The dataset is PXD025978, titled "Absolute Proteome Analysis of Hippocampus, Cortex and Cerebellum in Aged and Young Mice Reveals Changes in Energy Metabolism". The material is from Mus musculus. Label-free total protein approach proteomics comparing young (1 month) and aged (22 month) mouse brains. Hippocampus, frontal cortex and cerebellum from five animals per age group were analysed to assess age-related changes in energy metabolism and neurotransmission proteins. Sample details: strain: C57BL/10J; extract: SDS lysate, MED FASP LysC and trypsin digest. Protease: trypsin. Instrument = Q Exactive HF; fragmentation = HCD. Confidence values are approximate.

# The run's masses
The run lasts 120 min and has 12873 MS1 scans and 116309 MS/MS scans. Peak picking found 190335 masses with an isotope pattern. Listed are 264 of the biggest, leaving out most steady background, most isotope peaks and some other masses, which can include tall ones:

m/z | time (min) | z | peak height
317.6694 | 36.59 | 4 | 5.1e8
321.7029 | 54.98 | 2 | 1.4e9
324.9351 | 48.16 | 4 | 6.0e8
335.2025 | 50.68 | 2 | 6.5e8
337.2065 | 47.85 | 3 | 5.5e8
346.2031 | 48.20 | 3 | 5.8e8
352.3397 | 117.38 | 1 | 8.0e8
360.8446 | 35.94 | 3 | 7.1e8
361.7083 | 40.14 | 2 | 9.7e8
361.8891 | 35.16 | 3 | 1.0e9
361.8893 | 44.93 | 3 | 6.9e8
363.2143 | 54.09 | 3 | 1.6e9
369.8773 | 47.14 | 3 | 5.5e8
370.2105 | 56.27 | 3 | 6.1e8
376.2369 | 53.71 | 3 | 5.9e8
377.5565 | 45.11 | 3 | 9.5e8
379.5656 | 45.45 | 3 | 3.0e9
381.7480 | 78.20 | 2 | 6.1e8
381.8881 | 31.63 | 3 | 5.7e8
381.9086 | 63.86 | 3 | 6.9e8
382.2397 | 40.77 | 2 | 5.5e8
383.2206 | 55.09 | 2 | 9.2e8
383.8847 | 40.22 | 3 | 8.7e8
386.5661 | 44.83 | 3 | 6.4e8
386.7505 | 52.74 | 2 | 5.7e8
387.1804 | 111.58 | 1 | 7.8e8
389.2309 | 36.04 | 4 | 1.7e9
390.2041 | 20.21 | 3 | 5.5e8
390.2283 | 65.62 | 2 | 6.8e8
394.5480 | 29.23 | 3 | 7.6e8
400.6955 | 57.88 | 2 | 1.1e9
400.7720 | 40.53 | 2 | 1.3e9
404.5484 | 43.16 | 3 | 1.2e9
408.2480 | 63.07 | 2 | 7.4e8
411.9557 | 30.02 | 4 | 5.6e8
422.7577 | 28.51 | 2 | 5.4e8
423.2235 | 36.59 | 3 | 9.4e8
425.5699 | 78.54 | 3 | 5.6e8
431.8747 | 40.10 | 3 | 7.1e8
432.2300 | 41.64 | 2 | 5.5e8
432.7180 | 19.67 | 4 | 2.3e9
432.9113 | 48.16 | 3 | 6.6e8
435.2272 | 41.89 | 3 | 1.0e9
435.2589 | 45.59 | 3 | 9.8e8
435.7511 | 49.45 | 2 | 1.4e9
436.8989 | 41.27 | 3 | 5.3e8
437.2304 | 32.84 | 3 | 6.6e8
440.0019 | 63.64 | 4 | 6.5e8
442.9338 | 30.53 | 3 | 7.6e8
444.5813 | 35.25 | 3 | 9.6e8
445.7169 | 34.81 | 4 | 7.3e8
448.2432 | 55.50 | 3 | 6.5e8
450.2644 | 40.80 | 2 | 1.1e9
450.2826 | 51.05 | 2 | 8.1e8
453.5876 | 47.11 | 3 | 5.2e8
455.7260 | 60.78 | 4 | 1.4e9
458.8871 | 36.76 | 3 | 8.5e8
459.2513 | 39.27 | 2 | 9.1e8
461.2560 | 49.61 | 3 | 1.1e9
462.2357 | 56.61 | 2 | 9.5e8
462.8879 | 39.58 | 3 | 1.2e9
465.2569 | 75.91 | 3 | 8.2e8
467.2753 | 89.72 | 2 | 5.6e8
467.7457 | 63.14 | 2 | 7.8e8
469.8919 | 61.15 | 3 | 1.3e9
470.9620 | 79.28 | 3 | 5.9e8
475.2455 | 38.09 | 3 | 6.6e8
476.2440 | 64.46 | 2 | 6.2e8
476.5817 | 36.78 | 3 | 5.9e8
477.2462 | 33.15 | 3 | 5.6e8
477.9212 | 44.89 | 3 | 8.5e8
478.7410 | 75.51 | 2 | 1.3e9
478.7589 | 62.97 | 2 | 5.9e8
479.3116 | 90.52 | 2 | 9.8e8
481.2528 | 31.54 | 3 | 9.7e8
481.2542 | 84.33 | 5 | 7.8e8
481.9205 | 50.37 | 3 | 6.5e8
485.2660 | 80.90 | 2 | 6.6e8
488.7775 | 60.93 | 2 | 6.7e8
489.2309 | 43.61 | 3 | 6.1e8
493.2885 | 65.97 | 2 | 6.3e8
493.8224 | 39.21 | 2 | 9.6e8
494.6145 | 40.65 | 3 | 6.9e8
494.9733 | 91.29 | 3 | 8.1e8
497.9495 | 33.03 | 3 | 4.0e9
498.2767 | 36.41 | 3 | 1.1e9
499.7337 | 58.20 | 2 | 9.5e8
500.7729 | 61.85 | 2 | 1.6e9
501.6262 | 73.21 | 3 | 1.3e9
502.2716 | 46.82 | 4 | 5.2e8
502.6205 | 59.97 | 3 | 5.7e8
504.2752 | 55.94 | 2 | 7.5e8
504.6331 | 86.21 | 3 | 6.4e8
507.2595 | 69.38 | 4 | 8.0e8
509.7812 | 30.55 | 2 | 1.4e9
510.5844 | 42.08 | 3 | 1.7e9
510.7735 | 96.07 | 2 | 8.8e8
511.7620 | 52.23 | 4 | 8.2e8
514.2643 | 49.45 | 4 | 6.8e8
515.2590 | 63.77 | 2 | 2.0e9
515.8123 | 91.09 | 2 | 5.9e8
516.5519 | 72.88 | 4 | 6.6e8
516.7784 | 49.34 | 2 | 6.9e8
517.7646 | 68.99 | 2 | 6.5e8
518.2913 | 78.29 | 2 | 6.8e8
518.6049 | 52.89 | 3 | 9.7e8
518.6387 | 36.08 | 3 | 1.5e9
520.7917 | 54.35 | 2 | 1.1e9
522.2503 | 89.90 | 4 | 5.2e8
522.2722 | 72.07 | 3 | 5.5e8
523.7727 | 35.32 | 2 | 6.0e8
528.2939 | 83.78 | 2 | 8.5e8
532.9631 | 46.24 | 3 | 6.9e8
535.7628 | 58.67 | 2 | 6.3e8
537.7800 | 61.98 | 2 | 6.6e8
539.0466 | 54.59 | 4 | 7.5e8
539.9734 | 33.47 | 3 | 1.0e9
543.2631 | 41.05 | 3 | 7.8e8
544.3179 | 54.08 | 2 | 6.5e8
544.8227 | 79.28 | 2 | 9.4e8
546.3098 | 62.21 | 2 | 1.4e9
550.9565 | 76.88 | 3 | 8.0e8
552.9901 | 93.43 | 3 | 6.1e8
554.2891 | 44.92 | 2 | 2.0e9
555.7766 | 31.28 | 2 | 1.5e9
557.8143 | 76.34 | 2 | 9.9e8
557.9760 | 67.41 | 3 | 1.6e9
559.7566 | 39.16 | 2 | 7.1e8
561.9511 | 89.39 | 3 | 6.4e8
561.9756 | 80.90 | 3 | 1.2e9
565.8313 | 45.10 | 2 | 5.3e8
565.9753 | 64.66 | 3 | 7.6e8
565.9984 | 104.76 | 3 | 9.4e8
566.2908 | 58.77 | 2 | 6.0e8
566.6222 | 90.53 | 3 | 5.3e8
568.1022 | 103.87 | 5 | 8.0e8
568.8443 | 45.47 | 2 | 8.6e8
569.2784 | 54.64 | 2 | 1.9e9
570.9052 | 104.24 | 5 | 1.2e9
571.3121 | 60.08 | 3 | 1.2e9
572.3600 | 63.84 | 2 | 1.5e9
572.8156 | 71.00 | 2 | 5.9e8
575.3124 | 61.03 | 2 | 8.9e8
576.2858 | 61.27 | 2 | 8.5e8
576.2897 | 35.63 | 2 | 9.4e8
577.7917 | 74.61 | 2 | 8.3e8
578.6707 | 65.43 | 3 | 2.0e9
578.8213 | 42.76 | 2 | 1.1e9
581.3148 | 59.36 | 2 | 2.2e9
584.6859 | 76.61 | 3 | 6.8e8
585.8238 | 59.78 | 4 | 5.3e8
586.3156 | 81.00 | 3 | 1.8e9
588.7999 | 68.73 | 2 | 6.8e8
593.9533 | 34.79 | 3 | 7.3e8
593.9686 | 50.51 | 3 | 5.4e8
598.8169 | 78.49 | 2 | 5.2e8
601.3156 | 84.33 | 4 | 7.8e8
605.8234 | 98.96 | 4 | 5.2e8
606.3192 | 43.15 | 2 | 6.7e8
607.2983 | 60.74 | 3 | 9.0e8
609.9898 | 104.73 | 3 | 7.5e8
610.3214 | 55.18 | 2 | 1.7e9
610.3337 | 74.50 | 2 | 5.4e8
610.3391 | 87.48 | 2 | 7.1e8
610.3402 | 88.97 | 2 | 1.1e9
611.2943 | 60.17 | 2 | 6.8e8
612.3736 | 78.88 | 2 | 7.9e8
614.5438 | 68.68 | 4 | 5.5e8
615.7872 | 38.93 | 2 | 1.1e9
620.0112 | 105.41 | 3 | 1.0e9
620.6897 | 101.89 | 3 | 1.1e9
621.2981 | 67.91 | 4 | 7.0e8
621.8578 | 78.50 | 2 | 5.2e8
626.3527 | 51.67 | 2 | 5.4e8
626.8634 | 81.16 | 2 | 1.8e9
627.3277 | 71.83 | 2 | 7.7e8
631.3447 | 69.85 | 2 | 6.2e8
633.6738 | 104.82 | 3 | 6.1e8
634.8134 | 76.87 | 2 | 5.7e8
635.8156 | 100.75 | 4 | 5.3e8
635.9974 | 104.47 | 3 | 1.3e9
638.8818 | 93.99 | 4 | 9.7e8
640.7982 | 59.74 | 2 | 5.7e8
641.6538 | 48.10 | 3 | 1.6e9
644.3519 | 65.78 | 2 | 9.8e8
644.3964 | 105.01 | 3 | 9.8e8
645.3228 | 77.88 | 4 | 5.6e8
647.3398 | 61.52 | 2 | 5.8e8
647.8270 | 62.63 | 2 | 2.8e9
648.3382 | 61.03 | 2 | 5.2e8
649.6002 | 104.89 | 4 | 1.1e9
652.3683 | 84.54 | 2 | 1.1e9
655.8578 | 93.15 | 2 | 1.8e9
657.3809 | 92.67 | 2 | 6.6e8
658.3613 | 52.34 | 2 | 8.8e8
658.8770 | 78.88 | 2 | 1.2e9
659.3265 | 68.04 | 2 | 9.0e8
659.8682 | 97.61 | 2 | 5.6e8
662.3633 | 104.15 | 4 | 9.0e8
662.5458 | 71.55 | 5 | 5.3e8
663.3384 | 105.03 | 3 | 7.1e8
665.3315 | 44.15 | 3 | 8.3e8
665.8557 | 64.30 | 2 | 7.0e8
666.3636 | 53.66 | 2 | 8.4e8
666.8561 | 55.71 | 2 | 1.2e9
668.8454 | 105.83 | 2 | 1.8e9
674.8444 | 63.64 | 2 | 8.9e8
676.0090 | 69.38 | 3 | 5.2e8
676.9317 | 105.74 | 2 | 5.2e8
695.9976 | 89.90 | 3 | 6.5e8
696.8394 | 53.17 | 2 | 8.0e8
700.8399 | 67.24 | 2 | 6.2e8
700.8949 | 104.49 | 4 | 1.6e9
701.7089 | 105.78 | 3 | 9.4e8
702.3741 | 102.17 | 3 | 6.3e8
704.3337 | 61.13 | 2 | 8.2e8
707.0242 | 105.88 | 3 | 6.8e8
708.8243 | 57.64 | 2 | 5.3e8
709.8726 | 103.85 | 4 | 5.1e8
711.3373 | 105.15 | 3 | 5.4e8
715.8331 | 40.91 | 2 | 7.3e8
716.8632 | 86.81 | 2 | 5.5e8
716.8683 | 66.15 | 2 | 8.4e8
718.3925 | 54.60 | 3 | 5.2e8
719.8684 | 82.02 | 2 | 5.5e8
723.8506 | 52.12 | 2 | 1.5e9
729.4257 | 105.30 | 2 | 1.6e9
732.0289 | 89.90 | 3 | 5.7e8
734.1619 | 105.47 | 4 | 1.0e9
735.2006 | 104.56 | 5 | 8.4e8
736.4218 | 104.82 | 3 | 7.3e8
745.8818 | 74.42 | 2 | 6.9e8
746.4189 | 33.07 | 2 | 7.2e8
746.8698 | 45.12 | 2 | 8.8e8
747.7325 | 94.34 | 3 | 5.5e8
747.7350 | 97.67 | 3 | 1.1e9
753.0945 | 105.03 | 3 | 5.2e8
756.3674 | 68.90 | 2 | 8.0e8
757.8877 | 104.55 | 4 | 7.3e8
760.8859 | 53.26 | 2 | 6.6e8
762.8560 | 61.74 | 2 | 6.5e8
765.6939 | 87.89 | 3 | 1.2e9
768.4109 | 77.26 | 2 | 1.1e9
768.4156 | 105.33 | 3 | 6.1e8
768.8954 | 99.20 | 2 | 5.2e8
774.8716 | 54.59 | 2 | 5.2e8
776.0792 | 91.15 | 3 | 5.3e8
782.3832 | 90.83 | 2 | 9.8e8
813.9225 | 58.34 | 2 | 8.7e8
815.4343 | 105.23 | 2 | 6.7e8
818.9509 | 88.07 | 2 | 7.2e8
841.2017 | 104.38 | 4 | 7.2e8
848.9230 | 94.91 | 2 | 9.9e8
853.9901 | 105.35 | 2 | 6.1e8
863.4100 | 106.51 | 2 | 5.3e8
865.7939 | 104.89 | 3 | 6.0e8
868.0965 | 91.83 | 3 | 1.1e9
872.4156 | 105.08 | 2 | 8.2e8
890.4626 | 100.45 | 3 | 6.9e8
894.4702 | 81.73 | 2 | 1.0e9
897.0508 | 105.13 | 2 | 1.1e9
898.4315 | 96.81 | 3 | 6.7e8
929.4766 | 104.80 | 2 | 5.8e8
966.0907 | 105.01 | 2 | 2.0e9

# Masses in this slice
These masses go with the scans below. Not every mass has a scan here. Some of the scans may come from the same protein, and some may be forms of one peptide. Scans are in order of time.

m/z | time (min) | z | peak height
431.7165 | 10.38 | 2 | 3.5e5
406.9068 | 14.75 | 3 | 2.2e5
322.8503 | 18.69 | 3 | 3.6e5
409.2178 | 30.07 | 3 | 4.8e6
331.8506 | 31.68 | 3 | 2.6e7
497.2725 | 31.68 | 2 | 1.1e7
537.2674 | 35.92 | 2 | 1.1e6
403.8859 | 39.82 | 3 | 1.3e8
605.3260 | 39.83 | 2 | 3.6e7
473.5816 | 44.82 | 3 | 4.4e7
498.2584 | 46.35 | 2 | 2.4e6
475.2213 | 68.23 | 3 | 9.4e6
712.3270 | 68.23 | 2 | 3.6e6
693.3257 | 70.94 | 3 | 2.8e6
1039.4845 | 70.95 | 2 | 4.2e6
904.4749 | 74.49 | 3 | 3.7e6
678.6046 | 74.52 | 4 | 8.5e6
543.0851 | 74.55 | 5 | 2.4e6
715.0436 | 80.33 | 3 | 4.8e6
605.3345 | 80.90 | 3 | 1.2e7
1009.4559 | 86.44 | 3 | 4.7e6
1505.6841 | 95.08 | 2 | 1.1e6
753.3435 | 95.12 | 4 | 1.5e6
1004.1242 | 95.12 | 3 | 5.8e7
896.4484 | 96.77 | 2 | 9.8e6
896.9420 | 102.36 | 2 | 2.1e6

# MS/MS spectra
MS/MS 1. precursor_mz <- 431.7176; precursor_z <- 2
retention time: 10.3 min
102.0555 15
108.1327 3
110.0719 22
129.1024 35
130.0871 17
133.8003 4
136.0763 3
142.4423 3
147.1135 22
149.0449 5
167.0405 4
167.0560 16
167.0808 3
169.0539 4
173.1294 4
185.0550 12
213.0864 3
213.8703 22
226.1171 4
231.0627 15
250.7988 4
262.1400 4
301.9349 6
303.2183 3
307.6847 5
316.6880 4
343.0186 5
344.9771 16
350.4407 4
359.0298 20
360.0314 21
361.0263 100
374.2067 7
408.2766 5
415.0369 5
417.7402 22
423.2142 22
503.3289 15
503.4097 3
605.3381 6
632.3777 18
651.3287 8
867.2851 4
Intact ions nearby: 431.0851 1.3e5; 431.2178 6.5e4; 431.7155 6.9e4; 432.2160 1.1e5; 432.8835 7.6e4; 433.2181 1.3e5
Sequences that fit:
  DDESLRK | 95%
Assigned peaks:
| m/z | ion |
|---|---|
| 102.0555 | immonium E |
| 129.1024 | y1-H2O+ |
| 130.0871 | y1-NH3+ |
| 147.1135 | y1+ |
| 231.0627 | b2+ |
| 303.2183 | y2+ |
| 307.6847 | y5-H2O++ |
| 316.6880 | y5++ |
| 374.2067 | y6++ |
| 503.3289 | y4+ |
| 632.3777 | y5+ |

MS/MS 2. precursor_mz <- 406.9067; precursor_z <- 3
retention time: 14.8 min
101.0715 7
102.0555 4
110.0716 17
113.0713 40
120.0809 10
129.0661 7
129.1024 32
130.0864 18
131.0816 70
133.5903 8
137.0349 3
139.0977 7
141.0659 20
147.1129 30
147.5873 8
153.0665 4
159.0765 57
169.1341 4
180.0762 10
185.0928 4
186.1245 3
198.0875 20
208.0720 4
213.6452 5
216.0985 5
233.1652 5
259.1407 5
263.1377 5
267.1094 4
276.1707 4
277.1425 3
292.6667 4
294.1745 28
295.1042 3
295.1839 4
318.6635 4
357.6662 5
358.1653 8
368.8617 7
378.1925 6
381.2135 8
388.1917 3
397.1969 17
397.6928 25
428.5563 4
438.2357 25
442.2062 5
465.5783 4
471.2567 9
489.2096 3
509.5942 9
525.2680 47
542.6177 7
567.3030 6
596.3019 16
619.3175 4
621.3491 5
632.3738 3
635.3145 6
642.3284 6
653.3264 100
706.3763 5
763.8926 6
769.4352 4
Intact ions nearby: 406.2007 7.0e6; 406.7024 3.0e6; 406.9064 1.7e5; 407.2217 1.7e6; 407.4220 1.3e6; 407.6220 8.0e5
Sequences that fit: unidentified

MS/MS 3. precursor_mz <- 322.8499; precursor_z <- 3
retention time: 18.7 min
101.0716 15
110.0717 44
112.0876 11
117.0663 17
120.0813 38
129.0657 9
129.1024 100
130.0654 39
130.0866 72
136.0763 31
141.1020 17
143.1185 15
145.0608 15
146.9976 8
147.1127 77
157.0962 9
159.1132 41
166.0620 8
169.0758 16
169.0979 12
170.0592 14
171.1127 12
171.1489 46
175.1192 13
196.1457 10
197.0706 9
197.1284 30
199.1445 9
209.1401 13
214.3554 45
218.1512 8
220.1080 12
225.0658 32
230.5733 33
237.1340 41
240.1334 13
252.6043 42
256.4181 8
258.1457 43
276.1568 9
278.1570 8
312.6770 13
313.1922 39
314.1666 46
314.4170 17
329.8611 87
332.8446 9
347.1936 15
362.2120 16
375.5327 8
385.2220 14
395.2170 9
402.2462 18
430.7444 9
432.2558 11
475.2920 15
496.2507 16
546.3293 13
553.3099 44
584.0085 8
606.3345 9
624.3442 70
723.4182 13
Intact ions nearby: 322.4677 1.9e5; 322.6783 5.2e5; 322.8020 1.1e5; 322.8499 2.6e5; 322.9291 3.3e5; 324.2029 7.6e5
Sequences that fit:
  GSVVASYRK | 98%
Assigned peaks:
| m/z | ion |
|---|---|
| 112.0876 | immonium R-NH3 |
| 117.0663 | a2+ |
| 129.1024 | y1-H2O+ |
| 130.0866 | y1-NH3+ |
| 136.0763 | immonium Y |
| 145.0608 | b2+ |
| 147.1127 | y1+ |
| 240.1334 | int VAS-H2O |
| 258.1457 | int VAS |
| 312.6770 | y5++ |
| 362.2120 | y6++ |
| 553.3099 | y4+ |
| 606.3345 | y5-H2O+ |
| 624.3442 | y5+ |
| 723.4182 | y6+ |

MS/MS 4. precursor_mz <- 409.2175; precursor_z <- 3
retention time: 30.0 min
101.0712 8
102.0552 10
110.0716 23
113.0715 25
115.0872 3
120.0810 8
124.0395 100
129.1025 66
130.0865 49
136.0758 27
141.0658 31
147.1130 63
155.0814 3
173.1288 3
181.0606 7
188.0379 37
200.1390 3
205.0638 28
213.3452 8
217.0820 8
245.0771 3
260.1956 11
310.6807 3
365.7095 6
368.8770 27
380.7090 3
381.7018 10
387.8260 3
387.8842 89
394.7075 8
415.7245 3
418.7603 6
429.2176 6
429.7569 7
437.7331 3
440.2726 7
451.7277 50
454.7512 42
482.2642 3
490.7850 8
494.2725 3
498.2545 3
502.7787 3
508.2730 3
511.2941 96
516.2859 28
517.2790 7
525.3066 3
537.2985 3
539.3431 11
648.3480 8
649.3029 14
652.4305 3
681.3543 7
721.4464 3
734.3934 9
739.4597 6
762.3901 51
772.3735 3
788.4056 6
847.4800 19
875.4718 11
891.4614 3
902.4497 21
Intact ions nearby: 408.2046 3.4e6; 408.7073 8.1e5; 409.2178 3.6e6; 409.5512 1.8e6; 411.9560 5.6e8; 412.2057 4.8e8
Sequences that fit:
  GM(ox)LARGSYNIK | 99%
Assigned peaks:
| m/z | ion |
|---|---|
| 129.1025 | y1-H2O+ |
| 130.0865 | y1-NH3+ |
| 136.0758 | immonium Y |
| 141.0658 | b2-CH4SO+ |
| 147.1130 | y1+ |
| 205.0638 | b2+ |
| 260.1956 | y2+ |
| 387.8842 | prec-CH4SO+++ |
| 454.7512 | y8++ |
| 502.7787 | y9-NH3++ |
| 511.2941 | y9++ |
| 537.2985 | y4+ |
| 681.3543 | y6+ |
| 788.4056 | b8-CH4SO+ |
| 891.4614 | y8-NH3+ |
| 902.4497 | b9-CH4SO+ |

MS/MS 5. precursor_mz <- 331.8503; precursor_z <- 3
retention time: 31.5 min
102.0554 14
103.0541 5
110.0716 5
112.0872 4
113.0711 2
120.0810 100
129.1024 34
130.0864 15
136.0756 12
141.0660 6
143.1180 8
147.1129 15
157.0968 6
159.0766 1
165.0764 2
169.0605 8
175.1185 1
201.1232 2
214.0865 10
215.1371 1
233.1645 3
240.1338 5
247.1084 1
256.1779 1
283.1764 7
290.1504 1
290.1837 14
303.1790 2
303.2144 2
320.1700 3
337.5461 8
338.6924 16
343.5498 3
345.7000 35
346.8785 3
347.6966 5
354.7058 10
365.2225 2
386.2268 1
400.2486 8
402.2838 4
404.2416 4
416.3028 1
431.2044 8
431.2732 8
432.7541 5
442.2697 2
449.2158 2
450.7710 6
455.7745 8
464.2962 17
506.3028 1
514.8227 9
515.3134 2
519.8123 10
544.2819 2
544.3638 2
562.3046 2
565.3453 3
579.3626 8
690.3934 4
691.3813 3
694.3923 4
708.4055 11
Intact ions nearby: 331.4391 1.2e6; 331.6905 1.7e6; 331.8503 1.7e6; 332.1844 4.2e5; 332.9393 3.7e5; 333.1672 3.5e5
Sequences that fit:
  EGVEYRIK | 99%
Assigned peaks:
| m/z | ion |
|---|---|
| 102.0554 | a1+ |
| 112.0872 | immonium R-NH3 |
| 129.1024 | y1-H2O+ |
| 130.0864 | y1-NH3+ |
| 136.0756 | immonium Y |
| 147.1129 | y1+ |
| 159.0766 | a2+ |
| 169.0605 | b2-H2O+ |
| 290.1837 | y4++ |
| 345.7000 | y5-H2O++ |
| 354.7058 | y5++ |
| 404.2416 | y6++ |
| 416.3028 | y3+ |
| 431.2044 | int EYR-H2O |
| 432.7541 | y7++ |
| 449.2158 | int EYR |
| 579.3626 | y4+ |
| 690.3934 | y5-H2O+ |
| 691.3813 | y5-NH3+ |
| 708.4055 | y5+ |

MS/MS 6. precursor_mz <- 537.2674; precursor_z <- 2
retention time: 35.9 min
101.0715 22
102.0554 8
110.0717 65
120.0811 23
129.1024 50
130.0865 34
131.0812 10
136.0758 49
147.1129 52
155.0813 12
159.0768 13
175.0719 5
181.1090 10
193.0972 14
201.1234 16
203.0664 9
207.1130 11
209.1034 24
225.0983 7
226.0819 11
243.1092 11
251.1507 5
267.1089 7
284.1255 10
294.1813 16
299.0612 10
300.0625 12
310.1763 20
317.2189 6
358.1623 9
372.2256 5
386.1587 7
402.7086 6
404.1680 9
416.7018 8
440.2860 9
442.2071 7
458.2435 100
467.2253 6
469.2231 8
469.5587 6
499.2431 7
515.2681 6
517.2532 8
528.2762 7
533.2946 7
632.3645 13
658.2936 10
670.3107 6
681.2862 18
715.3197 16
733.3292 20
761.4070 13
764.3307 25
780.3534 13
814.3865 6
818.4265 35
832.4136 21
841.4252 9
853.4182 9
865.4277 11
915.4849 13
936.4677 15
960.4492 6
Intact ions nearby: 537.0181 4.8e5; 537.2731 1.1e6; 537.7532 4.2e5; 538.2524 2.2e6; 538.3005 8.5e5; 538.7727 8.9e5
Sequences that fit:
  HAVDEEVFK | 99%
Assigned peaks:
| m/z | ion |
|---|---|
| 102.0554 | immonium E |
| 110.0717 | immonium H |
| 120.0811 | immonium F |
| 129.1024 | y1-H2O+ |
| 130.0865 | y1-NH3+ |
| 147.1129 | y1+ |
| 181.1090 | a2+ |
| 209.1034 | b2+ |
| 294.1813 | y2+ |
| 358.1623 | int EEV |
| 681.2862 | b6+ |
| 780.3534 | b7+ |
| 865.4277 | y7+ |
| 936.4677 | y8+ |
Another precursor seems to contribute: ASPGEVTDAVK/2 at m/z 537.28, with b2+ 159.0768, y3+ 317.2189, y5+ 533.2946, y6+ 632.3645, y7+ 761.4070, y8+ 818.4265, y9+ 915.4849

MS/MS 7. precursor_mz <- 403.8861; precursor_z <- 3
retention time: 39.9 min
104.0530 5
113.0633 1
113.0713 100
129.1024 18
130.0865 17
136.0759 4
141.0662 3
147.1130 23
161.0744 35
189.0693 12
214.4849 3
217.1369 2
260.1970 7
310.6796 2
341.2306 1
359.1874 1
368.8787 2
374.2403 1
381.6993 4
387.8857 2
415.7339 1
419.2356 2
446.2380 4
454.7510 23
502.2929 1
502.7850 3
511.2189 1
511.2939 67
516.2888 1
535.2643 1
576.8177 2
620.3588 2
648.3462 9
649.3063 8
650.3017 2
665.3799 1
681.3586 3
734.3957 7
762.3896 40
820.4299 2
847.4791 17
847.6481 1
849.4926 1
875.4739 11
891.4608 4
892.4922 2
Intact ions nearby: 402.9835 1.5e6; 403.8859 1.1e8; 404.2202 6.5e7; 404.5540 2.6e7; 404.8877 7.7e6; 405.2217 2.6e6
Relative to scan 4, this peptide measures about 15.99 Da lighter. The peaks in common include scan 4's y1+, y2+, y6+, y8++ and y9++. Shifted by that mass: that scan's b2+ to 189.0693.
Sequences that fit:
  GMLARGSYNIK | 99%
Assigned peaks:
| m/z | ion |
|---|---|
| 104.0530 | immonium M |
| 129.1024 | y1-H2O+ |
| 130.0865 | y1-NH3+ |
| 136.0759 | immonium Y |
| 147.1130 | y1+ |
| 161.0744 | a2+ |
| 189.0693 | b2+ |
| 260.1970 | y2+ |
| 341.2306 | int LAR |
| 374.2403 | y3+ |
| 419.2356 | y7++ |
| 446.2380 | y8-NH3++ |
| 454.7510 | y8++ |
| 502.2929 | y9-H2O++ |
| 502.7850 | y9-NH3++ |
| 511.2939 | y9++ |
| 576.8177 | y10++ |
| 681.3586 | y6+ |
| 820.4299 | y7-NH3+ |

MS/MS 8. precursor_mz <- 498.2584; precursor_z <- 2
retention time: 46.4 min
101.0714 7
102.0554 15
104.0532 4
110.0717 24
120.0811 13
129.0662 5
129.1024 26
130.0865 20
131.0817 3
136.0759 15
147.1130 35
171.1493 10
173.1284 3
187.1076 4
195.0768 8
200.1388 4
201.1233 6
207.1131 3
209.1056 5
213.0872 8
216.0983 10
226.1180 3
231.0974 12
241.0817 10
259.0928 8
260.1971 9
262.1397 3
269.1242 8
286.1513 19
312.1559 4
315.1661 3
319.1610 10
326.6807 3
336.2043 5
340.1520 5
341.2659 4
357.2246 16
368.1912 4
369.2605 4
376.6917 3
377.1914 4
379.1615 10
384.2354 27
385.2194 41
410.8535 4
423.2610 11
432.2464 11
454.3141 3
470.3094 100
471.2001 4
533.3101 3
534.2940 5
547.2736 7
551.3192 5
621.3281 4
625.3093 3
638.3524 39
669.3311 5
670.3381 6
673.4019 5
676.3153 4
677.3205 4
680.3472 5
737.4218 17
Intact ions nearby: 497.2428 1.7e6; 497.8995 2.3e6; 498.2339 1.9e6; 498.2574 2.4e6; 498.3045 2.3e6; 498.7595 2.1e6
Sequences that fit:
  EEVSQYLK | 99%
Assigned peaks:
| m/z | ion |
|---|---|
| 101.0714 | immonium Q |
| 102.0554 | a1+ |
| 129.1024 | y1-H2O+ |
| 130.0865 | y1-NH3+ |
| 136.0759 | immonium Y |
| 147.1130 | y1+ |
| 231.0974 | a2+ |
| 241.0817 | b2-H2O+ |
| 259.0928 | b2+ |
| 260.1971 | y2+ |
| 315.1661 | int VSQ |
| 340.1520 | b3-H2O+ |
| 379.1615 | int SQY |
| 423.2610 | y3+ |
| 533.3101 | y4-H2O+ |
| 534.2940 | y4-NH3+ |
| 551.3192 | y4+ |
| 621.3281 | y5-NH3+ |
| 638.3524 | y5+ |
| 737.4218 | y6+ |
Another precursor seems to contribute: VVHAFDM(ox)EDLGDK/3 at m/z 497.90, with y2+ 262.1397, y3+ 319.1610, b3+ 336.2043, y4+ 432.2464, y5+ 547.2736, y6+ 676.3153

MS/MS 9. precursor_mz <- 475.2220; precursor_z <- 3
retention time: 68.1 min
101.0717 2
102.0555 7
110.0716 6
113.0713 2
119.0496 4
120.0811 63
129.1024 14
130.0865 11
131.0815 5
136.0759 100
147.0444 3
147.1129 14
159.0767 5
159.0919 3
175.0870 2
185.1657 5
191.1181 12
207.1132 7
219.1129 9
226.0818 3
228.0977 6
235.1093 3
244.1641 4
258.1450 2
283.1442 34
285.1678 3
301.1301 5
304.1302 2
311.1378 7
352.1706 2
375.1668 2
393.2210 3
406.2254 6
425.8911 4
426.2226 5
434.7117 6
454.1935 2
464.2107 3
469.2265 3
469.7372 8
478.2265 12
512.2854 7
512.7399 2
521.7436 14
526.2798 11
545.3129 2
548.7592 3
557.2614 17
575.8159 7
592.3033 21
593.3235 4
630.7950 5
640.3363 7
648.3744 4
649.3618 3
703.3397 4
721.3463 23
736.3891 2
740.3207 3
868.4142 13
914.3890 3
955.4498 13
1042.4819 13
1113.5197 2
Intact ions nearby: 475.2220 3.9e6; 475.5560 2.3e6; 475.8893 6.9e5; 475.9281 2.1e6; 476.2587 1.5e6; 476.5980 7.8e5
Sequences that fit:
  YFASSFEWCRK | 99%
Assigned peaks:
| m/z | ion |
|---|---|
| 102.0555 | immonium E |
| 120.0811 | immonium F |
| 129.1024 | y1-H2O+ |
| 130.0865 | y1-NH3+ |
| 131.0815 | int AS-CO |
| 136.0759 | immonium Y |
| 147.1129 | y1+ |
| 159.0767 | int AS |
| 159.0919 | immonium W |
| 191.1181 | int FA-CO |
| 207.1132 | int SF-CO |
| 219.1129 | int FA |
| 235.1093 | int SF |
| 283.1442 | a2+ |
| 311.1378 | b2+ |
| 352.1706 | y5-H2O++ |
| 406.2254 | y3+ |
| 434.7117 | y6++ |
| 469.2265 | y7-H2O++ |
| 478.2265 | y7++ |
| 512.7399 | y8-H2O++ |
| 521.7436 | y8++ |
| 557.2614 | y9++ |
| 592.3033 | y4+ |
| 630.7950 | y10++ |
| 703.3397 | y5-H2O+ |
| 721.3463 | y5+ |
| 868.4142 | y6+ |
| 955.4498 | y7+ |
| 1042.4819 | y8+ |
| 1113.5197 | y9+ |

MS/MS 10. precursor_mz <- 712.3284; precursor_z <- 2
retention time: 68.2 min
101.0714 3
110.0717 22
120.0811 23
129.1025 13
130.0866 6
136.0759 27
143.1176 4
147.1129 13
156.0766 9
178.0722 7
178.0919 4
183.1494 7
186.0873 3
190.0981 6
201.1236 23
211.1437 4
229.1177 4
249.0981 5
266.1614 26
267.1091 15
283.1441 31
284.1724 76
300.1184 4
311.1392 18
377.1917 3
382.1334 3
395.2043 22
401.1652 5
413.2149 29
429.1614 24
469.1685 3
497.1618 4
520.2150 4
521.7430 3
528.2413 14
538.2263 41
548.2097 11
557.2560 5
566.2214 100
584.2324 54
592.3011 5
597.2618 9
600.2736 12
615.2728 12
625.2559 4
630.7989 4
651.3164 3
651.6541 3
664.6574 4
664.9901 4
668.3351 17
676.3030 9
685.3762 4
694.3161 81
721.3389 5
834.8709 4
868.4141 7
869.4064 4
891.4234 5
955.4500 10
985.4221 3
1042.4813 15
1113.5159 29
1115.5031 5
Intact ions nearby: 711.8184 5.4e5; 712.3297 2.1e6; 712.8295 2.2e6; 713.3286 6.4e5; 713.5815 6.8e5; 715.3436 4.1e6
The same neutral mass as scan 9, in a different charge state and at about the same time. Shared peaks include that scan's y5+, y6+, y7+, y8+, y8++, y9+, y9++ and y10++.
Sequences that fit:
  YFASSFEWCRK | 99%
Assigned peaks:
| m/z | ion |
|---|---|
| 120.0811 | immonium F |
| 129.1025 | y1-H2O+ |
| 130.0866 | y1-NH3+ |
| 136.0759 | immonium Y |
| 147.1129 | y1+ |
| 283.1441 | a2+ |
| 311.1392 | b2+ |
| 521.7430 | y8++ |
| 538.2263 | b5-H2O+ |
| 557.2560 | y9++ |
| 592.3011 | y4+ |
| 630.7989 | y10++ |
| 721.3389 | y5+ |
| 868.4141 | y6+ |
| 955.4500 | y7+ |
| 1042.4813 | y8+ |
| 1113.5159 | y9+ |

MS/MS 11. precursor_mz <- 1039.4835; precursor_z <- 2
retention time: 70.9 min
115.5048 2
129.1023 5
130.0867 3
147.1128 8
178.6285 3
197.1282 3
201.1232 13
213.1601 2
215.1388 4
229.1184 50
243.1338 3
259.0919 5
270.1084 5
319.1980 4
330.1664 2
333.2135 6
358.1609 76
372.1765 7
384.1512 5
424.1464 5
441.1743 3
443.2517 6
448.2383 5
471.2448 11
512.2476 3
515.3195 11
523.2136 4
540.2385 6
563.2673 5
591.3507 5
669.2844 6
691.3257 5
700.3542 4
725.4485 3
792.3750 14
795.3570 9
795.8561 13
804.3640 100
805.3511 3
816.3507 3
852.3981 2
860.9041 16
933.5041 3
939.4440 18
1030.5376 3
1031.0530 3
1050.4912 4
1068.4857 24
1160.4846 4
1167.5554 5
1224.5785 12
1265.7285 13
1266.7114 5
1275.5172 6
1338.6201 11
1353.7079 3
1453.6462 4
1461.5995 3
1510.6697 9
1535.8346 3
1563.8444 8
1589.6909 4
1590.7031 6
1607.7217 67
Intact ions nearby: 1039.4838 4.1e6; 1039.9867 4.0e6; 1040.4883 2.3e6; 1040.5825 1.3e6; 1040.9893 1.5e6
Sequences that fit:
  VEELPGDNGVEFTQDDSVK | 99%
Assigned peaks:
| m/z | ion |
|---|---|
| 129.1023 | y1-H2O+ |
| 130.0867 | y1-NH3+ |
| 147.1128 | y1+ |
| 201.1232 | a2+ |
| 215.1388 | int EL-CO |
| 229.1184 | b2+ |
| 243.1338 | int EL |
| 259.0919 | int EE |
| 270.1084 | int PGD |
| 330.1664 | a3+ |
| 333.2135 | y3+ |
| 358.1609 | b3+ |
| 372.1765 | int EEL |
| 384.1512 | int PGDN |
| 441.1743 | int PGDNG |
| 443.2517 | a4+ |
| 448.2383 | y4+ |
| 471.2448 | b4+ |
| 540.2385 | int PGDNGV |
| 563.2673 | y5+ |
| 691.3257 | y6+ |
| 792.3750 | y7+ |
| 795.3570 | y15-H2O++ |
| 795.8561 | y15-NH3++ |
| 804.3640 | y15++ |
| 852.3981 | y16-NH3++ |
| 860.9041 | y16++ |
| 939.4440 | y8+ |
| 1068.4857 | y9+ |
| 1167.5554 | y10+ |
| 1224.5785 | y11+ |
| 1338.6201 | y12+ |
| 1453.6462 | y13+ |
| 1510.6697 | y14+ |
| 1590.7031 | y15-NH3+ |
| 1607.7217 | y15+ |

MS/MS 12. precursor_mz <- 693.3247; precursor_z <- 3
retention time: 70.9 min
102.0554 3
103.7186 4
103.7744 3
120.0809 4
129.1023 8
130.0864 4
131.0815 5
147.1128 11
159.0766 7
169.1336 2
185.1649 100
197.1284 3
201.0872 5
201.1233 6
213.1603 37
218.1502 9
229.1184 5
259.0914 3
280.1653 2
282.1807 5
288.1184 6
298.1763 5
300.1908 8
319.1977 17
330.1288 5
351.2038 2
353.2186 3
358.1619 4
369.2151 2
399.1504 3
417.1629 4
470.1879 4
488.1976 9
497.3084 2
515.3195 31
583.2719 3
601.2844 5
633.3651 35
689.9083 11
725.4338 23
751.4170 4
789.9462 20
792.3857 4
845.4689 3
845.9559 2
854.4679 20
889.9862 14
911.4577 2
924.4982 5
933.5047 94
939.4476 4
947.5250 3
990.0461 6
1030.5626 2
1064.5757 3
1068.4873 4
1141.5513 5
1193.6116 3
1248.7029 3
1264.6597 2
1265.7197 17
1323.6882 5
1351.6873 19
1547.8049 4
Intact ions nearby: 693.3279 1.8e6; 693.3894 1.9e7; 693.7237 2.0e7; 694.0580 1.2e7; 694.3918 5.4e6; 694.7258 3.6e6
Same neutral mass as scan 11, in a different charge state and at about the same time. The peaks in common include scan 11's b2+, b3+, y1+, y7+, y8+ and y9+.
Sequences that fit:
  VEELPGDNGVEFTQDDSVK | 90%
Assigned peaks:
| m/z | ion |
|---|---|
| 102.0554 | immonium E |
| 120.0809 | immonium F |
| 129.1023 | y1-H2O+ |
| 130.0864 | y1-NH3+ |
| 147.1128 | y1+ |
| 201.1233 | a2+ |
| 229.1184 | b2+ |
| 358.1619 | b3+ |
| 792.3857 | y7+ |
| 939.4476 | y8+ |
| 1068.4873 | y9+ |
Another precursor seems to contribute: VISAEEALPGRTEPIPVTAK/3 at m/z 693.39, with b2+ 213.1603, y2+ 218.1502, b3+ 300.1908, y3+ 319.1977, y5+ 515.3195, y12+ 1265.7197

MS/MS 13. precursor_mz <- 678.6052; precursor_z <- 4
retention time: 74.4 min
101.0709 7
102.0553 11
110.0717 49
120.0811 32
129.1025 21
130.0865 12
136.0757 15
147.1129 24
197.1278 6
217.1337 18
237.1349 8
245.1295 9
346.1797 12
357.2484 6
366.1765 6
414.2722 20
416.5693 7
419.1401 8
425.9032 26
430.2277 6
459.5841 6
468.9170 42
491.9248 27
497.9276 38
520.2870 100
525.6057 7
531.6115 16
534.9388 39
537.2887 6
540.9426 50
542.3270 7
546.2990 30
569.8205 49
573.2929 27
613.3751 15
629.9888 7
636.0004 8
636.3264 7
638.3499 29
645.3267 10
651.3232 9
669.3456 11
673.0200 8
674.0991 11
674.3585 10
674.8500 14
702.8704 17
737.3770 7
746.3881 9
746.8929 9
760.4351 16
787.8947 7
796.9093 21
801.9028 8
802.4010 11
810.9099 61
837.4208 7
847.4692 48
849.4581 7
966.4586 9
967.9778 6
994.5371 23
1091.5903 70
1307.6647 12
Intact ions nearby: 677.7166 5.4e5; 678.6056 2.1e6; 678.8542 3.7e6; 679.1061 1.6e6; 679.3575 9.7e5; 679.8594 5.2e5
Sequences that fit:
  EGRIRGAALDVHESEPFSFAQGPLK | 99%
Assigned peaks:
| m/z | ion |
|---|---|
| 101.0709 | immonium Q |
| 102.0553 | a1+ |
| 110.0717 | immonium H |
| 120.0811 | immonium F |
| 129.1025 | y1-H2O+ |
| 130.0865 | y1-NH3+ |
| 147.1129 | y1+ |
| 217.1337 | int PF-CO |
| 237.1349 | int VH |
| 245.1295 | int PF |
| 357.2484 | y3+ |
| 366.1765 | int VHE |
| 414.2722 | y4+ |
| 425.9032 | b12+++ |
| 468.9170 | b13+++ |
| 497.9276 | b14+++ |
| 520.2870 | b10++ |
| 537.2887 | y10-H2O++ |
| 540.9426 | b15+++ |
| 542.3270 | y5+ |
| 546.2990 | y10++ |
| 569.8205 | b11++ |
| 573.2929 | b16+++ |
| 638.3499 | b12++ |
| 645.3267 | y12-H2O++ |
| 651.3232 | b18+++ |
| 674.0991 | prec-H2O++++ |
| 702.8704 | b13++ |
| 737.3770 | b14-H2O++ |
| 746.3881 | b14++ |
| 746.8929 | b14++ M+1 |
| 760.4351 | y7+ |
| 801.9028 | b15-H2O++ |
| 802.4010 | b15-NH3++ |
| 810.9099 | b15++ |
| 847.4692 | y8+ |
| 967.9778 | b18-NH3++ |
| 994.5371 | y9+ |
| 1091.5903 | y10+ |
| 1307.6647 | y12+ |

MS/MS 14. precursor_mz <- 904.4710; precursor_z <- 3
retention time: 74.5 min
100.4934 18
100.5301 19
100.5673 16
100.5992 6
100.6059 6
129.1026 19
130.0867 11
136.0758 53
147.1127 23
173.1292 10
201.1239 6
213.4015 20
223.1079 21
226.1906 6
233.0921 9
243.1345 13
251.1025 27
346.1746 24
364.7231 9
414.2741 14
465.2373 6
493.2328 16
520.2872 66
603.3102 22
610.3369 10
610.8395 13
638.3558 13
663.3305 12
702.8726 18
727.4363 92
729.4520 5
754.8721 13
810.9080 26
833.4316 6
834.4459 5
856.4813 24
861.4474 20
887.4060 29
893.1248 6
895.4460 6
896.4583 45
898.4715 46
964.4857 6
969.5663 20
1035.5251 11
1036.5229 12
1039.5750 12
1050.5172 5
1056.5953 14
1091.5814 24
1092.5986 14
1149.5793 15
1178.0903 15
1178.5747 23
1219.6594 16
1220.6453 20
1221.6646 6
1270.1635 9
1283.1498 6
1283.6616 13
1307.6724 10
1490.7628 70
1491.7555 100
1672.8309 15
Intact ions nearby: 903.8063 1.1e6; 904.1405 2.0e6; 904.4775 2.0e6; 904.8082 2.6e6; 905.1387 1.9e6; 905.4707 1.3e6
The same neutral mass as scan 13, at another charge and at about the same time. Shared peaks include that scan's b10++, b12++, b13++, b15++, y1+, y4+, y10+ and y12+.
Sequences that fit:
  EGRIRGAALDVHESEPFSFAQGPLK | 90%
Assigned peaks:
| m/z | ion |
|---|---|
| 129.1026 | y1-H2O+ |
| 130.0867 | y1-NH3+ |
| 147.1127 | y1+ |
| 414.2741 | y4+ |
| 520.2872 | b10++ |
| 638.3558 | b12++ |
| 702.8726 | b13++ |
| 810.9080 | b15++ |
| 898.4715 | prec-H2O+++ |
| 1039.5750 | b10+ |
| 1050.5172 | y20++ |
| 1091.5814 | y10+ |
| 1149.5793 | b21++ |
| 1178.0903 | b22++ |
| 1220.6453 | y11+ |
| 1283.1498 | b24++ |
| 1283.6616 | b24++ M+1 |
| 1307.6724 | y12+ |
| 1491.7555 | b14+ |
| 1672.8309 | y15+ |

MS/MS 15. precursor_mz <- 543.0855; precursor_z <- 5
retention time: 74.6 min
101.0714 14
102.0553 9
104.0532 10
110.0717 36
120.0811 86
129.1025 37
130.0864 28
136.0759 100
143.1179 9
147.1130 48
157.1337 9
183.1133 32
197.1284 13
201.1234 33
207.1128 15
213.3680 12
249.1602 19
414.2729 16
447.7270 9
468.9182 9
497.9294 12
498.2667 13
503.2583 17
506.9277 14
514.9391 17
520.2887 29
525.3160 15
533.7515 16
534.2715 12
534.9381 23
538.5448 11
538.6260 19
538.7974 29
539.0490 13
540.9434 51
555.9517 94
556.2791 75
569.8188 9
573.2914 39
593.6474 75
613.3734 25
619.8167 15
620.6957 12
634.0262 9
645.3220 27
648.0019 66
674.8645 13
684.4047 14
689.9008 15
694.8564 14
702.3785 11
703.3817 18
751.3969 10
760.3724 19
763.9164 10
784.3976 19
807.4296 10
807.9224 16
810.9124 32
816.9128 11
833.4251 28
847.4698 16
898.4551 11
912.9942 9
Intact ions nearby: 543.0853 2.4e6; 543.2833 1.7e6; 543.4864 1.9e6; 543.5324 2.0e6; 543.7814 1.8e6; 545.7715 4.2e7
Same neutral mass as scan 14, at another charge and at about the same time. Recurring here: scan 14's b10++, b15++, y1+ and y4+.
Sequences that fit:
  EGRIRGAALDVHESEPFSFAQGPLK | 90%
Assigned peaks:
| m/z | ion |
|---|---|
| 101.0714 | immonium Q |
| 102.0553 | a1+ |
| 110.0717 | immonium H |
| 120.0811 | immonium F |
| 129.1025 | y1-H2O+ |
| 130.0864 | y1-NH3+ |
| 147.1130 | y1+ |
| 414.2729 | y4+ |
| 468.9182 | b13+++ |
| 497.9294 | b14+++ |
| 498.2667 | b14+++ M+1 |
| 520.2887 | b10++ |
| 540.9434 | b15+++ |
| 569.8188 | b11++ |
| 573.2914 | b16+++ |
| 613.3734 | y6+ |
| 810.9124 | b15++ |
| 847.4698 | y8+ |

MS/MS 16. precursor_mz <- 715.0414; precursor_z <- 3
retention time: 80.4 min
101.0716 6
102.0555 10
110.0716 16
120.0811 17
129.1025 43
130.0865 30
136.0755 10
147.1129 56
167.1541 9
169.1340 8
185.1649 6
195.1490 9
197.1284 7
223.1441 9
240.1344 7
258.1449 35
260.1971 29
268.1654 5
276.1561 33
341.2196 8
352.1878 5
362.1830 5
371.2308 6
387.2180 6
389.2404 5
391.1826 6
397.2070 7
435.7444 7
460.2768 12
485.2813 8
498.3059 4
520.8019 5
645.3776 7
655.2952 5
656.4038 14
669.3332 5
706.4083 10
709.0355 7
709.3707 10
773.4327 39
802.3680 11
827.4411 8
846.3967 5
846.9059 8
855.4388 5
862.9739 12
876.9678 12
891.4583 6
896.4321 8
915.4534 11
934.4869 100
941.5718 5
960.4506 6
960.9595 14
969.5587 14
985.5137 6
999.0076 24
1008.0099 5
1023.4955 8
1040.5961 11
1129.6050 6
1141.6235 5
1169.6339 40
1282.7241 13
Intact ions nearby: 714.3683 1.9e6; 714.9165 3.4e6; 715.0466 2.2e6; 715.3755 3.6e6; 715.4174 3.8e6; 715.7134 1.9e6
Sequences that fit:
  (pyro)-QMRQGAFLVNAARGGLVDEK | 90%
Assigned peaks:
| m/z | ion |
|---|---|
| 101.0716 | immonium Q |
| 102.0555 | immonium E |
| 120.0811 | immonium F |
| 129.1025 | y1-H2O+ |
| 130.0865 | y1-NH3+ |
| 147.1129 | y1+ |
| 258.1449 | y2-H2O+ |
| 276.1561 | y2+ |
| 391.1826 | y3+ |
| 655.2952 | b6+ |
| 709.0355 | prec-H2O+++ |
| 709.3707 | prec-NH3+++ |
| 802.3680 | b7+ |
| 827.4411 | b16++ |
| 876.9678 | b17++ |
| 915.4534 | b8+ |
| 934.4869 | b18++ |
| 999.0076 | b19++ |
| 1129.6050 | y11+ |

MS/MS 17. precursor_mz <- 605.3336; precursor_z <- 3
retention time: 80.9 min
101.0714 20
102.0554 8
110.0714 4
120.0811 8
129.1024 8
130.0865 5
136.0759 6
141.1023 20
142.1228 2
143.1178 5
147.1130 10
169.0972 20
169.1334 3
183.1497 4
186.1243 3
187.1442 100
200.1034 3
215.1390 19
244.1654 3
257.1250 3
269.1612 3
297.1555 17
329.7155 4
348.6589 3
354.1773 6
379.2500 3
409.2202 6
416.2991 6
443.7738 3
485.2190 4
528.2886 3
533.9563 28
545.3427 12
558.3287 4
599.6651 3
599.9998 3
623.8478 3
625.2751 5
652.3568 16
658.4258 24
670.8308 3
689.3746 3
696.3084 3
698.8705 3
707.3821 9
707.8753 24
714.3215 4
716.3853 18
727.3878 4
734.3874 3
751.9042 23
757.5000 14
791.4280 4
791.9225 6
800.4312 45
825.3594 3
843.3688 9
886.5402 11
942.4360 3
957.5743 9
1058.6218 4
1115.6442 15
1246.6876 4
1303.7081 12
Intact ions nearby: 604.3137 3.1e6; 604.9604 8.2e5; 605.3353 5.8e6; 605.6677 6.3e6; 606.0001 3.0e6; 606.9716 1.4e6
Sequences that fit:
  TLPAQGMGTAEVLERLK | 99%
Assigned peaks:
| m/z | ion |
|---|---|
| 101.0714 | immonium Q |
| 102.0554 | immonium E |
| 129.1024 | y1-H2O+ |
| 130.0865 | y1-NH3+ |
| 141.1023 | int PA-CO |
| 147.1130 | y1+ |
| 169.0972 | int PA |
| 187.1442 | a2+ |
| 200.1034 | int AQ |
| 215.1390 | b2+ |
| 257.1250 | int AQG |
| 297.1555 | int PAQ |
| 329.7155 | y5++ |
| 354.1773 | int PAQG |
| 379.2500 | y6++ |
| 416.2991 | y3+ |
| 443.7738 | y7++ |
| 485.2190 | int PAQGM |
| 533.9563 | y15+++ |
| 545.3427 | y4+ |
| 558.3287 | y10++ |
| 623.8478 | y11++ |
| 652.3568 | y12++ |
| 658.4258 | y5+ |
| 707.3821 | y13-H2O++ |
| 707.8753 | y13-NH3++ |
| 716.3853 | y13++ |
| 751.9042 | y14++ |
| 757.5000 | y6+ |
| 791.4280 | y15-H2O++ |
| 791.9225 | y15-NH3++ |
| 800.4312 | y15++ |
| 886.5402 | y7+ |
| 957.5743 | y8+ |
| 1058.6218 | y9+ |
| 1115.6442 | y10+ |
| 1246.6876 | y11+ |
| 1303.7081 | y12+ |

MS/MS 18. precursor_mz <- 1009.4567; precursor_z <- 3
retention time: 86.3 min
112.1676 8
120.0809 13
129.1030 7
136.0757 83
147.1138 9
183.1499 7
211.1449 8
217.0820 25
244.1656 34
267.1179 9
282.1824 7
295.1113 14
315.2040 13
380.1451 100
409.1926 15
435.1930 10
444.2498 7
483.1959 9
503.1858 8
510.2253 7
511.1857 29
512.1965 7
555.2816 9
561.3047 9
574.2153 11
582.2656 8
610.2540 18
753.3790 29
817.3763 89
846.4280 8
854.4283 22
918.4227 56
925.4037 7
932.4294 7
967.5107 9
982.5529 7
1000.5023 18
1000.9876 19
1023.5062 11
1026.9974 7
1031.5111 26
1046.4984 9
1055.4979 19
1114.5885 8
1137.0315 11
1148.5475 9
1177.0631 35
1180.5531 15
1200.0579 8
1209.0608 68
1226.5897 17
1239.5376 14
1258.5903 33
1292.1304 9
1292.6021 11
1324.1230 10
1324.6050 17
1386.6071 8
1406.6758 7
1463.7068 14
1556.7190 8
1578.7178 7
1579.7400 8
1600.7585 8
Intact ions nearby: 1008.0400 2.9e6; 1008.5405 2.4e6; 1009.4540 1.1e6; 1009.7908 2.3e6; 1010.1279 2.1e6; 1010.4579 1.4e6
Sequences that fit:
  TDYMVGSYGPRAEEYEFLTPM(ox)EEAPK | 99%
Assigned peaks:
| m/z | ion |
|---|---|
| 120.0809 | immonium F |
| 129.1030 | y1-H2O+ |
| 136.0757 | immonium Y |
| 147.1138 | y1+ |
| 217.0820 | b2+ |
| 244.1656 | y2+ |
| 267.1179 | int YM-CO |
| 295.1113 | int YM |
| 315.2040 | y3+ |
| 380.1451 | b3+ |
| 409.1926 | y7++ |
| 444.2498 | y4+ |
| 483.1959 | a4+ |
| 503.1858 | int PM(ox)EE |
| 511.1857 | b4+ |
| 555.2816 | y5-H2O+ |
| 574.2153 | int PM(ox)EEA |
| 582.2656 | a5+ |
| 610.2540 | b5+ |
| 753.3790 | y7-CH4SO+ |
| 817.3763 | y7+ |
| 854.4283 | y8-CH4SO+ |
| 918.4227 | y8+ |
| 967.5107 | y9-CH4SO+ |
| 1026.9974 | y17++ |
| 1031.5111 | y9+ |
| 1046.4984 | y18-H2O++ |
| 1055.4979 | y18++ |
| 1114.5885 | y10-CH4SO+ |
| 1137.0315 | y19++ |
| 1148.5475 | y20-CH4SO++ |
| 1177.0631 | y21-CH4SO++ |
| 1180.5531 | y20++ |
| 1200.0579 | y21-H2O++ |
| 1209.0608 | y21++ |
| 1226.5897 | y22-CH4SO++ |
| 1258.5903 | y22++ |
| 1324.1230 | y23++ |

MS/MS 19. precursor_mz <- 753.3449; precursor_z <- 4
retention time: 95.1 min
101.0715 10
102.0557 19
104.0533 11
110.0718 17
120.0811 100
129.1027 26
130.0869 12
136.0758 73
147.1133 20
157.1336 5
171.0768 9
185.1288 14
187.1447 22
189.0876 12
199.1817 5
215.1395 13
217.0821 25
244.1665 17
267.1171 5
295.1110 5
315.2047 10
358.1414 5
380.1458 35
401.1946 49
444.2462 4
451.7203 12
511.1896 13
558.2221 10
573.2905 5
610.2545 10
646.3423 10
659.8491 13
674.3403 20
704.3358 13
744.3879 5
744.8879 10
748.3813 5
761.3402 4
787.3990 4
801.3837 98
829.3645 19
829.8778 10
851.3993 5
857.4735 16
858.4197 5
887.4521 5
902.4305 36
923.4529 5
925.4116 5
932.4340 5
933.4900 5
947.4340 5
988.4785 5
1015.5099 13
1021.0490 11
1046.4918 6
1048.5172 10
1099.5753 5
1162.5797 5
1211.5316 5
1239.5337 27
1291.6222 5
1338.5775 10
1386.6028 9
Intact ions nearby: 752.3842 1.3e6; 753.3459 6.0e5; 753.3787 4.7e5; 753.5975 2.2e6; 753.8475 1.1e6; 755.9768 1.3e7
Relative to scan 18, the neutral mass is about 16.00 Da lighter. The peaks in common include scan 18's b2+, b3+, b4+, b5+, y1+, y2+, y3+ and y4+. Shifted by that mass, divided by the ion's charge: that scan's y7+ to 801.3837, y7++ to 401.1946, y8+ to 902.4305, y9+ to 1015.5099.
Sequences that fit:
  TDYMVGSYGPRAEEYEFLTPMEEAPK | 99%
Assigned peaks:
| m/z | ion |
|---|---|
| 102.0557 | immonium E |
| 104.0533 | immonium M |
| 120.0811 | immonium F |
| 129.1027 | y1-H2O+ |
| 130.0869 | y1-NH3+ |
| 136.0758 | immonium Y |
| 147.1133 | y1+ |
| 187.1447 | int LT-CO |
| 189.0876 | a2+ |
| 215.1395 | int LT |
| 217.0821 | b2+ |
| 244.1665 | y2+ |
| 267.1171 | int YM-CO |
| 295.1110 | int YM |
| 315.2047 | y3+ |
| 358.1414 | int PME |
| 380.1458 | b3+ |
| 401.1946 | y7++ |
| 444.2462 | y4+ |
| 451.7203 | y8++ |
| 511.1896 | b4+ |
| 558.2221 | int PMEEA |
| 573.2905 | y5+ |
| 610.2545 | b5+ |
| 704.3358 | y6+ |
| 801.3837 | y7+ |
| 902.4305 | y8+ |
| 1015.5099 | y9+ |
| 1162.5797 | y10+ |
| 1291.6222 | y11+ |

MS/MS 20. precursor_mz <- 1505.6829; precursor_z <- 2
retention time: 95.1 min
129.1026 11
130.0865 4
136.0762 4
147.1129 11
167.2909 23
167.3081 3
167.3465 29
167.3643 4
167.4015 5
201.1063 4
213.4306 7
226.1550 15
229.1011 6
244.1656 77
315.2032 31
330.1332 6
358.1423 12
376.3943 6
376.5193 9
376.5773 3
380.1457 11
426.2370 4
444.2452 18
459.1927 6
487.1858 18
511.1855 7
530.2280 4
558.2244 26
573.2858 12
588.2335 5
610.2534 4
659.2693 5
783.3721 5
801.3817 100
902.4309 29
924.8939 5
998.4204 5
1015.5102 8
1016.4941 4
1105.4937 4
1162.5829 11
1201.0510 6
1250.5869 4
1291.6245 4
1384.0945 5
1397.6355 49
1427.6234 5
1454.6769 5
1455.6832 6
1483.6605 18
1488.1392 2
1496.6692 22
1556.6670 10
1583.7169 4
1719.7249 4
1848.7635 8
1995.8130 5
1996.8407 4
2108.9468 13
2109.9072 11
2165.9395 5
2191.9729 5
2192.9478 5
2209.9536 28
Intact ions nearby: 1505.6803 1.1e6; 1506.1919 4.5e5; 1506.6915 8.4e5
The same neutral mass as scan 19, in a different charge state and at about the same time. Shared peaks include that scan's y3+, y4+, y5+, y7+, y8+, y9+, y10+ and y11+.
Sequences that fit:
  TDYMVGSYGPRAEEYEFLTPMEEAPK | 99%
Assigned peaks:
| m/z | ion |
|---|---|
| 129.1026 | y1-H2O+ |
| 130.0865 | y1-NH3+ |
| 136.0762 | immonium Y |
| 147.1129 | y1+ |
| 201.1063 | int PM-CO |
| 226.1550 | y2-H2O+ |
| 229.1011 | int PM |
| 244.1656 | y2+ |
| 315.2032 | y3+ |
| 358.1423 | int PME |
| 380.1457 | b3+ |
| 426.2370 | y4-H2O+ |
| 444.2452 | y4+ |
| 459.1927 | int TPME |
| 487.1858 | int PMEE |
| 511.1855 | b4+ |
| 558.2244 | int PMEEA |
| 573.2858 | y5+ |
| 610.2534 | b5+ |
| 783.3721 | y7-H2O+ |
| 801.3817 | y7+ |
| 902.4309 | y8+ |
| 924.8939 | b16++ |
| 998.4204 | b17++ |
| 1015.5102 | y9+ |
| 1105.4937 | b19++ |
| 1162.5829 | y10+ |
| 1201.0510 | y21++ |
| 1250.5869 | y22++ |
| 1291.6245 | y11+ |
| 1384.0945 | b24++ |
| 1397.6355 | y24++ |
| 1427.6234 | b13+ |
| 1454.6769 | y12+ |
| 1455.6832 | y12+ M+1 |
| 1496.6692 | prec-H2O++ |
| 1556.6670 | b14+ |
| 1583.7169 | y13+ |
| 1719.7249 | b15+ |
| 1848.7635 | b16+ |
| 1995.8130 | b17+ |
| 2108.9468 | b18+ |
| 2191.9729 | b19-H2O+ |
| 2192.9478 | b19-NH3+ |
| 2209.9536 | b19+ |

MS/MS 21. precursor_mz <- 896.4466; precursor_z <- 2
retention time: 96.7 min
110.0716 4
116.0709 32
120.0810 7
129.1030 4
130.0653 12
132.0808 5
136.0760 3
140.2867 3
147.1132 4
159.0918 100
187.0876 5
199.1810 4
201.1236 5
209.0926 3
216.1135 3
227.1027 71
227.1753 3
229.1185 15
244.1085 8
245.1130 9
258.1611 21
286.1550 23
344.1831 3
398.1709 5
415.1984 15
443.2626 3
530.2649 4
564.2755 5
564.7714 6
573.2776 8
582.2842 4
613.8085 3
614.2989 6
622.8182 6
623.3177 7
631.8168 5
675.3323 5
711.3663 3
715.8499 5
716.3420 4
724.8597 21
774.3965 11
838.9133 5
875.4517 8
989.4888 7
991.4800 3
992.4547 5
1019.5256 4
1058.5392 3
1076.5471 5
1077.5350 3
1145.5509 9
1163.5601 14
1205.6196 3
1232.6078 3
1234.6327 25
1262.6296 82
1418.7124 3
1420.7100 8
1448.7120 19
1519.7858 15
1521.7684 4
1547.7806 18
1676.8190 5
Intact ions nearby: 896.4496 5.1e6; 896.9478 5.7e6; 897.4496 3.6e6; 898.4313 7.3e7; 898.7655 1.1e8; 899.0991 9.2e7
Sequences that fit:
  GWFGARVTNSSVWVEP | 99%
Assigned peaks:
| m/z | ion |
|---|---|
| 116.0709 | y1+ |
| 120.0810 | immonium F |
| 159.0918 | immonium W |
| 201.1236 | int VT |
| 216.1135 | a2+ |
| 227.1027 | y2-H2O+ |
| 229.1185 | int VE |
| 244.1085 | b2+ |
| 245.1130 | y2+ |
| 258.1611 | int VW-CO |
| 286.1550 | int VW |
| 344.1831 | y3+ |
| 415.1984 | int WVE |
| 530.2649 | y4+ |
| 573.2776 | b11-H2O++ |
| 582.2842 | b11++ |
| 622.8182 | b12-H2O++ |
| 623.3177 | b12-H2O++ M+1 |
| 631.8168 | b12++ |
| 675.3323 | b6+ |
| 715.8499 | b13-H2O++ |
| 716.3420 | b13-NH3++ |
| 724.8597 | b13++ |
| 774.3965 | b7+ |
| 838.9133 | b15++ |
| 875.4517 | b8+ |
| 989.4888 | b9+ |
| 1145.5509 | b11-H2O+ |
| 1163.5601 | b11+ |
| 1234.6327 | a12+ |
| 1262.6296 | b12+ |
| 1420.7100 | a13+ |
| 1448.7120 | b13+ |
| 1519.7858 | a14+ |
| 1547.7806 | b14+ |
| 1676.8190 | b15+ |

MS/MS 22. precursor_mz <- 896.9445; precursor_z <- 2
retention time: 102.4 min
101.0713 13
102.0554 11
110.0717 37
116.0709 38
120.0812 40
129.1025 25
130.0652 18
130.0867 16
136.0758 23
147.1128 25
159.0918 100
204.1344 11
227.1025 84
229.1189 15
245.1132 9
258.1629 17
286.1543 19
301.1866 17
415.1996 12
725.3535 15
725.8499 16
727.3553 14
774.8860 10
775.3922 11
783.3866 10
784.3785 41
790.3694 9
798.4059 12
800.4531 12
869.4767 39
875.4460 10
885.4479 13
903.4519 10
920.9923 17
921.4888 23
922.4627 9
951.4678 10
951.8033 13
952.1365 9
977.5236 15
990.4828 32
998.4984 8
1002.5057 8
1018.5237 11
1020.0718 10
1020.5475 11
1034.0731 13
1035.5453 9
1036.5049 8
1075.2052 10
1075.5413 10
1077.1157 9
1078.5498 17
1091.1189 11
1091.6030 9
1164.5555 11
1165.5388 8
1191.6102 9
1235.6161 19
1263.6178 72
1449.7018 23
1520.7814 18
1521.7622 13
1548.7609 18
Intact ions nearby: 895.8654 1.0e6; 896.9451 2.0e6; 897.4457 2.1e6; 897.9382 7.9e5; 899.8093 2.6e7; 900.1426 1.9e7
Against scan 21, this peptide measures about 1.00 Da heavier. Recurring here: that scan's b8+, y1+ and y2+. Moved by the same mass, divided by the ion's charge: scan 21's b9+ to 990.4828, b11+ to 1164.5555, b12+ to 1263.6178, b13+ to 1449.7018, b13++ to 725.3535.
Sequences that fit:
  GWFGARVTN(deam)SSVWVEP | 85%
Assigned peaks:
| m/z | ion |
|---|---|
| 102.0554 | immonium E |
| 116.0709 | y1+ |
| 120.0812 | immonium F |
| 159.0918 | immonium W |
| 227.1025 | y2-H2O+ |
| 245.1132 | y2+ |
| 415.1996 | int WVE |
| 725.3535 | b13++ |
| 725.8499 | b13++ M+1 |
| 774.8860 | b14++ |
| 775.3922 | y14++ |
| 875.4460 | b8+ |
| 990.4828 | b9+ |
| 1164.5555 | b11+ |
| 1235.6161 | a12+ |
| 1263.6178 | b12+ |
| 1449.7018 | b13+ |
| 1548.7609 | b14+ |

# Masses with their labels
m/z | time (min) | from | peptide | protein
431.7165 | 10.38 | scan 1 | DDESLRK | Arhgdia
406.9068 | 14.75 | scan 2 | not assigned | -
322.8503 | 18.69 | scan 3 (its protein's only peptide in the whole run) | GSVVASYRK | Nit1 (rests on one peptide)
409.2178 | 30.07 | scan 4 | GM(ox)LARGSYNIK | Arhgdia
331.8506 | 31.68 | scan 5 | EGVEYRIK | Arhgdia
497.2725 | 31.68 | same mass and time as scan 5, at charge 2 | EGVEYRIK | Arhgdia
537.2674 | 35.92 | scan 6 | HAVDEEVFK | Safb2
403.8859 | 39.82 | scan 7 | GMLARGSYNIK | Arhgdia
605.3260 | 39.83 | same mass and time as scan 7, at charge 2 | GMLARGSYNIK | Arhgdia
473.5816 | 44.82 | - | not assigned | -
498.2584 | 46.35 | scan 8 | EEVSQYLK | Ptrhd1
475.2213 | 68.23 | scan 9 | YFASSFEWCRK | Fbxo2
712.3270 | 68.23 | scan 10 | YFASSFEWCRK | Fbxo2
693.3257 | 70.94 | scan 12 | VEELPGDNGVEFTQDDSVK | Fbxo2
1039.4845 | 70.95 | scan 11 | VEELPGDNGVEFTQDDSVK | Fbxo2
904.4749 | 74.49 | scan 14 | EGRIRGAALDVHESEPFSFAQGPLK | Ctbp2
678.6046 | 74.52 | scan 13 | EGRIRGAALDVHESEPFSFAQGPLK | Ctbp2
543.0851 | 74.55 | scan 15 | EGRIRGAALDVHESEPFSFAQGPLK | Ctbp2
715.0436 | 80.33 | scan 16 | (pyro)-QMRQGAFLVNAARGGLVDEK | Ctbp2
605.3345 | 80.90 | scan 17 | TLPAQGMGTAEVLERLK | Sgpl1
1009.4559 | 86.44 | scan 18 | TDYMVGSYGPRAEEYEFLTPM(ox)EEAPK | Arhgdia
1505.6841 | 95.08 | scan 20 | TDYMVGSYGPRAEEYEFLTPMEEAPK | Arhgdia
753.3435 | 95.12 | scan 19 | TDYMVGSYGPRAEEYEFLTPMEEAPK | Arhgdia
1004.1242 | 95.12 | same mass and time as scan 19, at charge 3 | TDYMVGSYGPRAEEYEFLTPMEEAPK | Arhgdia
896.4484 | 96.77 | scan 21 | GWFGARVTNSSVWVEP | Fbxo2
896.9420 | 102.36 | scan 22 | GWFGARVTN(deam)SSVWVEP | Fbxo2

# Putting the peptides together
- Scans 1, 4, 5, 7, 18, 19 and 20: 4 peptides of Rho GDP-dissociation inhibitor 1 (Arhgdia, Q99PT1). These scans cover residues 44-50, 106-113 and 142-178 of its 204 residues.
- Scans 9, 10, 11, 12, 21 and 22: 3 peptides of F-box only protein 2 (Fbxo2, Q80UW2). These scans cover residues 152-170, 172-182 and 282-297 of its 297 residues.
- Scans 13, 14, 15 and 16: 2 peptides of C-terminal-binding protein 2 (Ctbp2, P56546). These scans cover residues 260-279 and 287-311 of its 445 residues.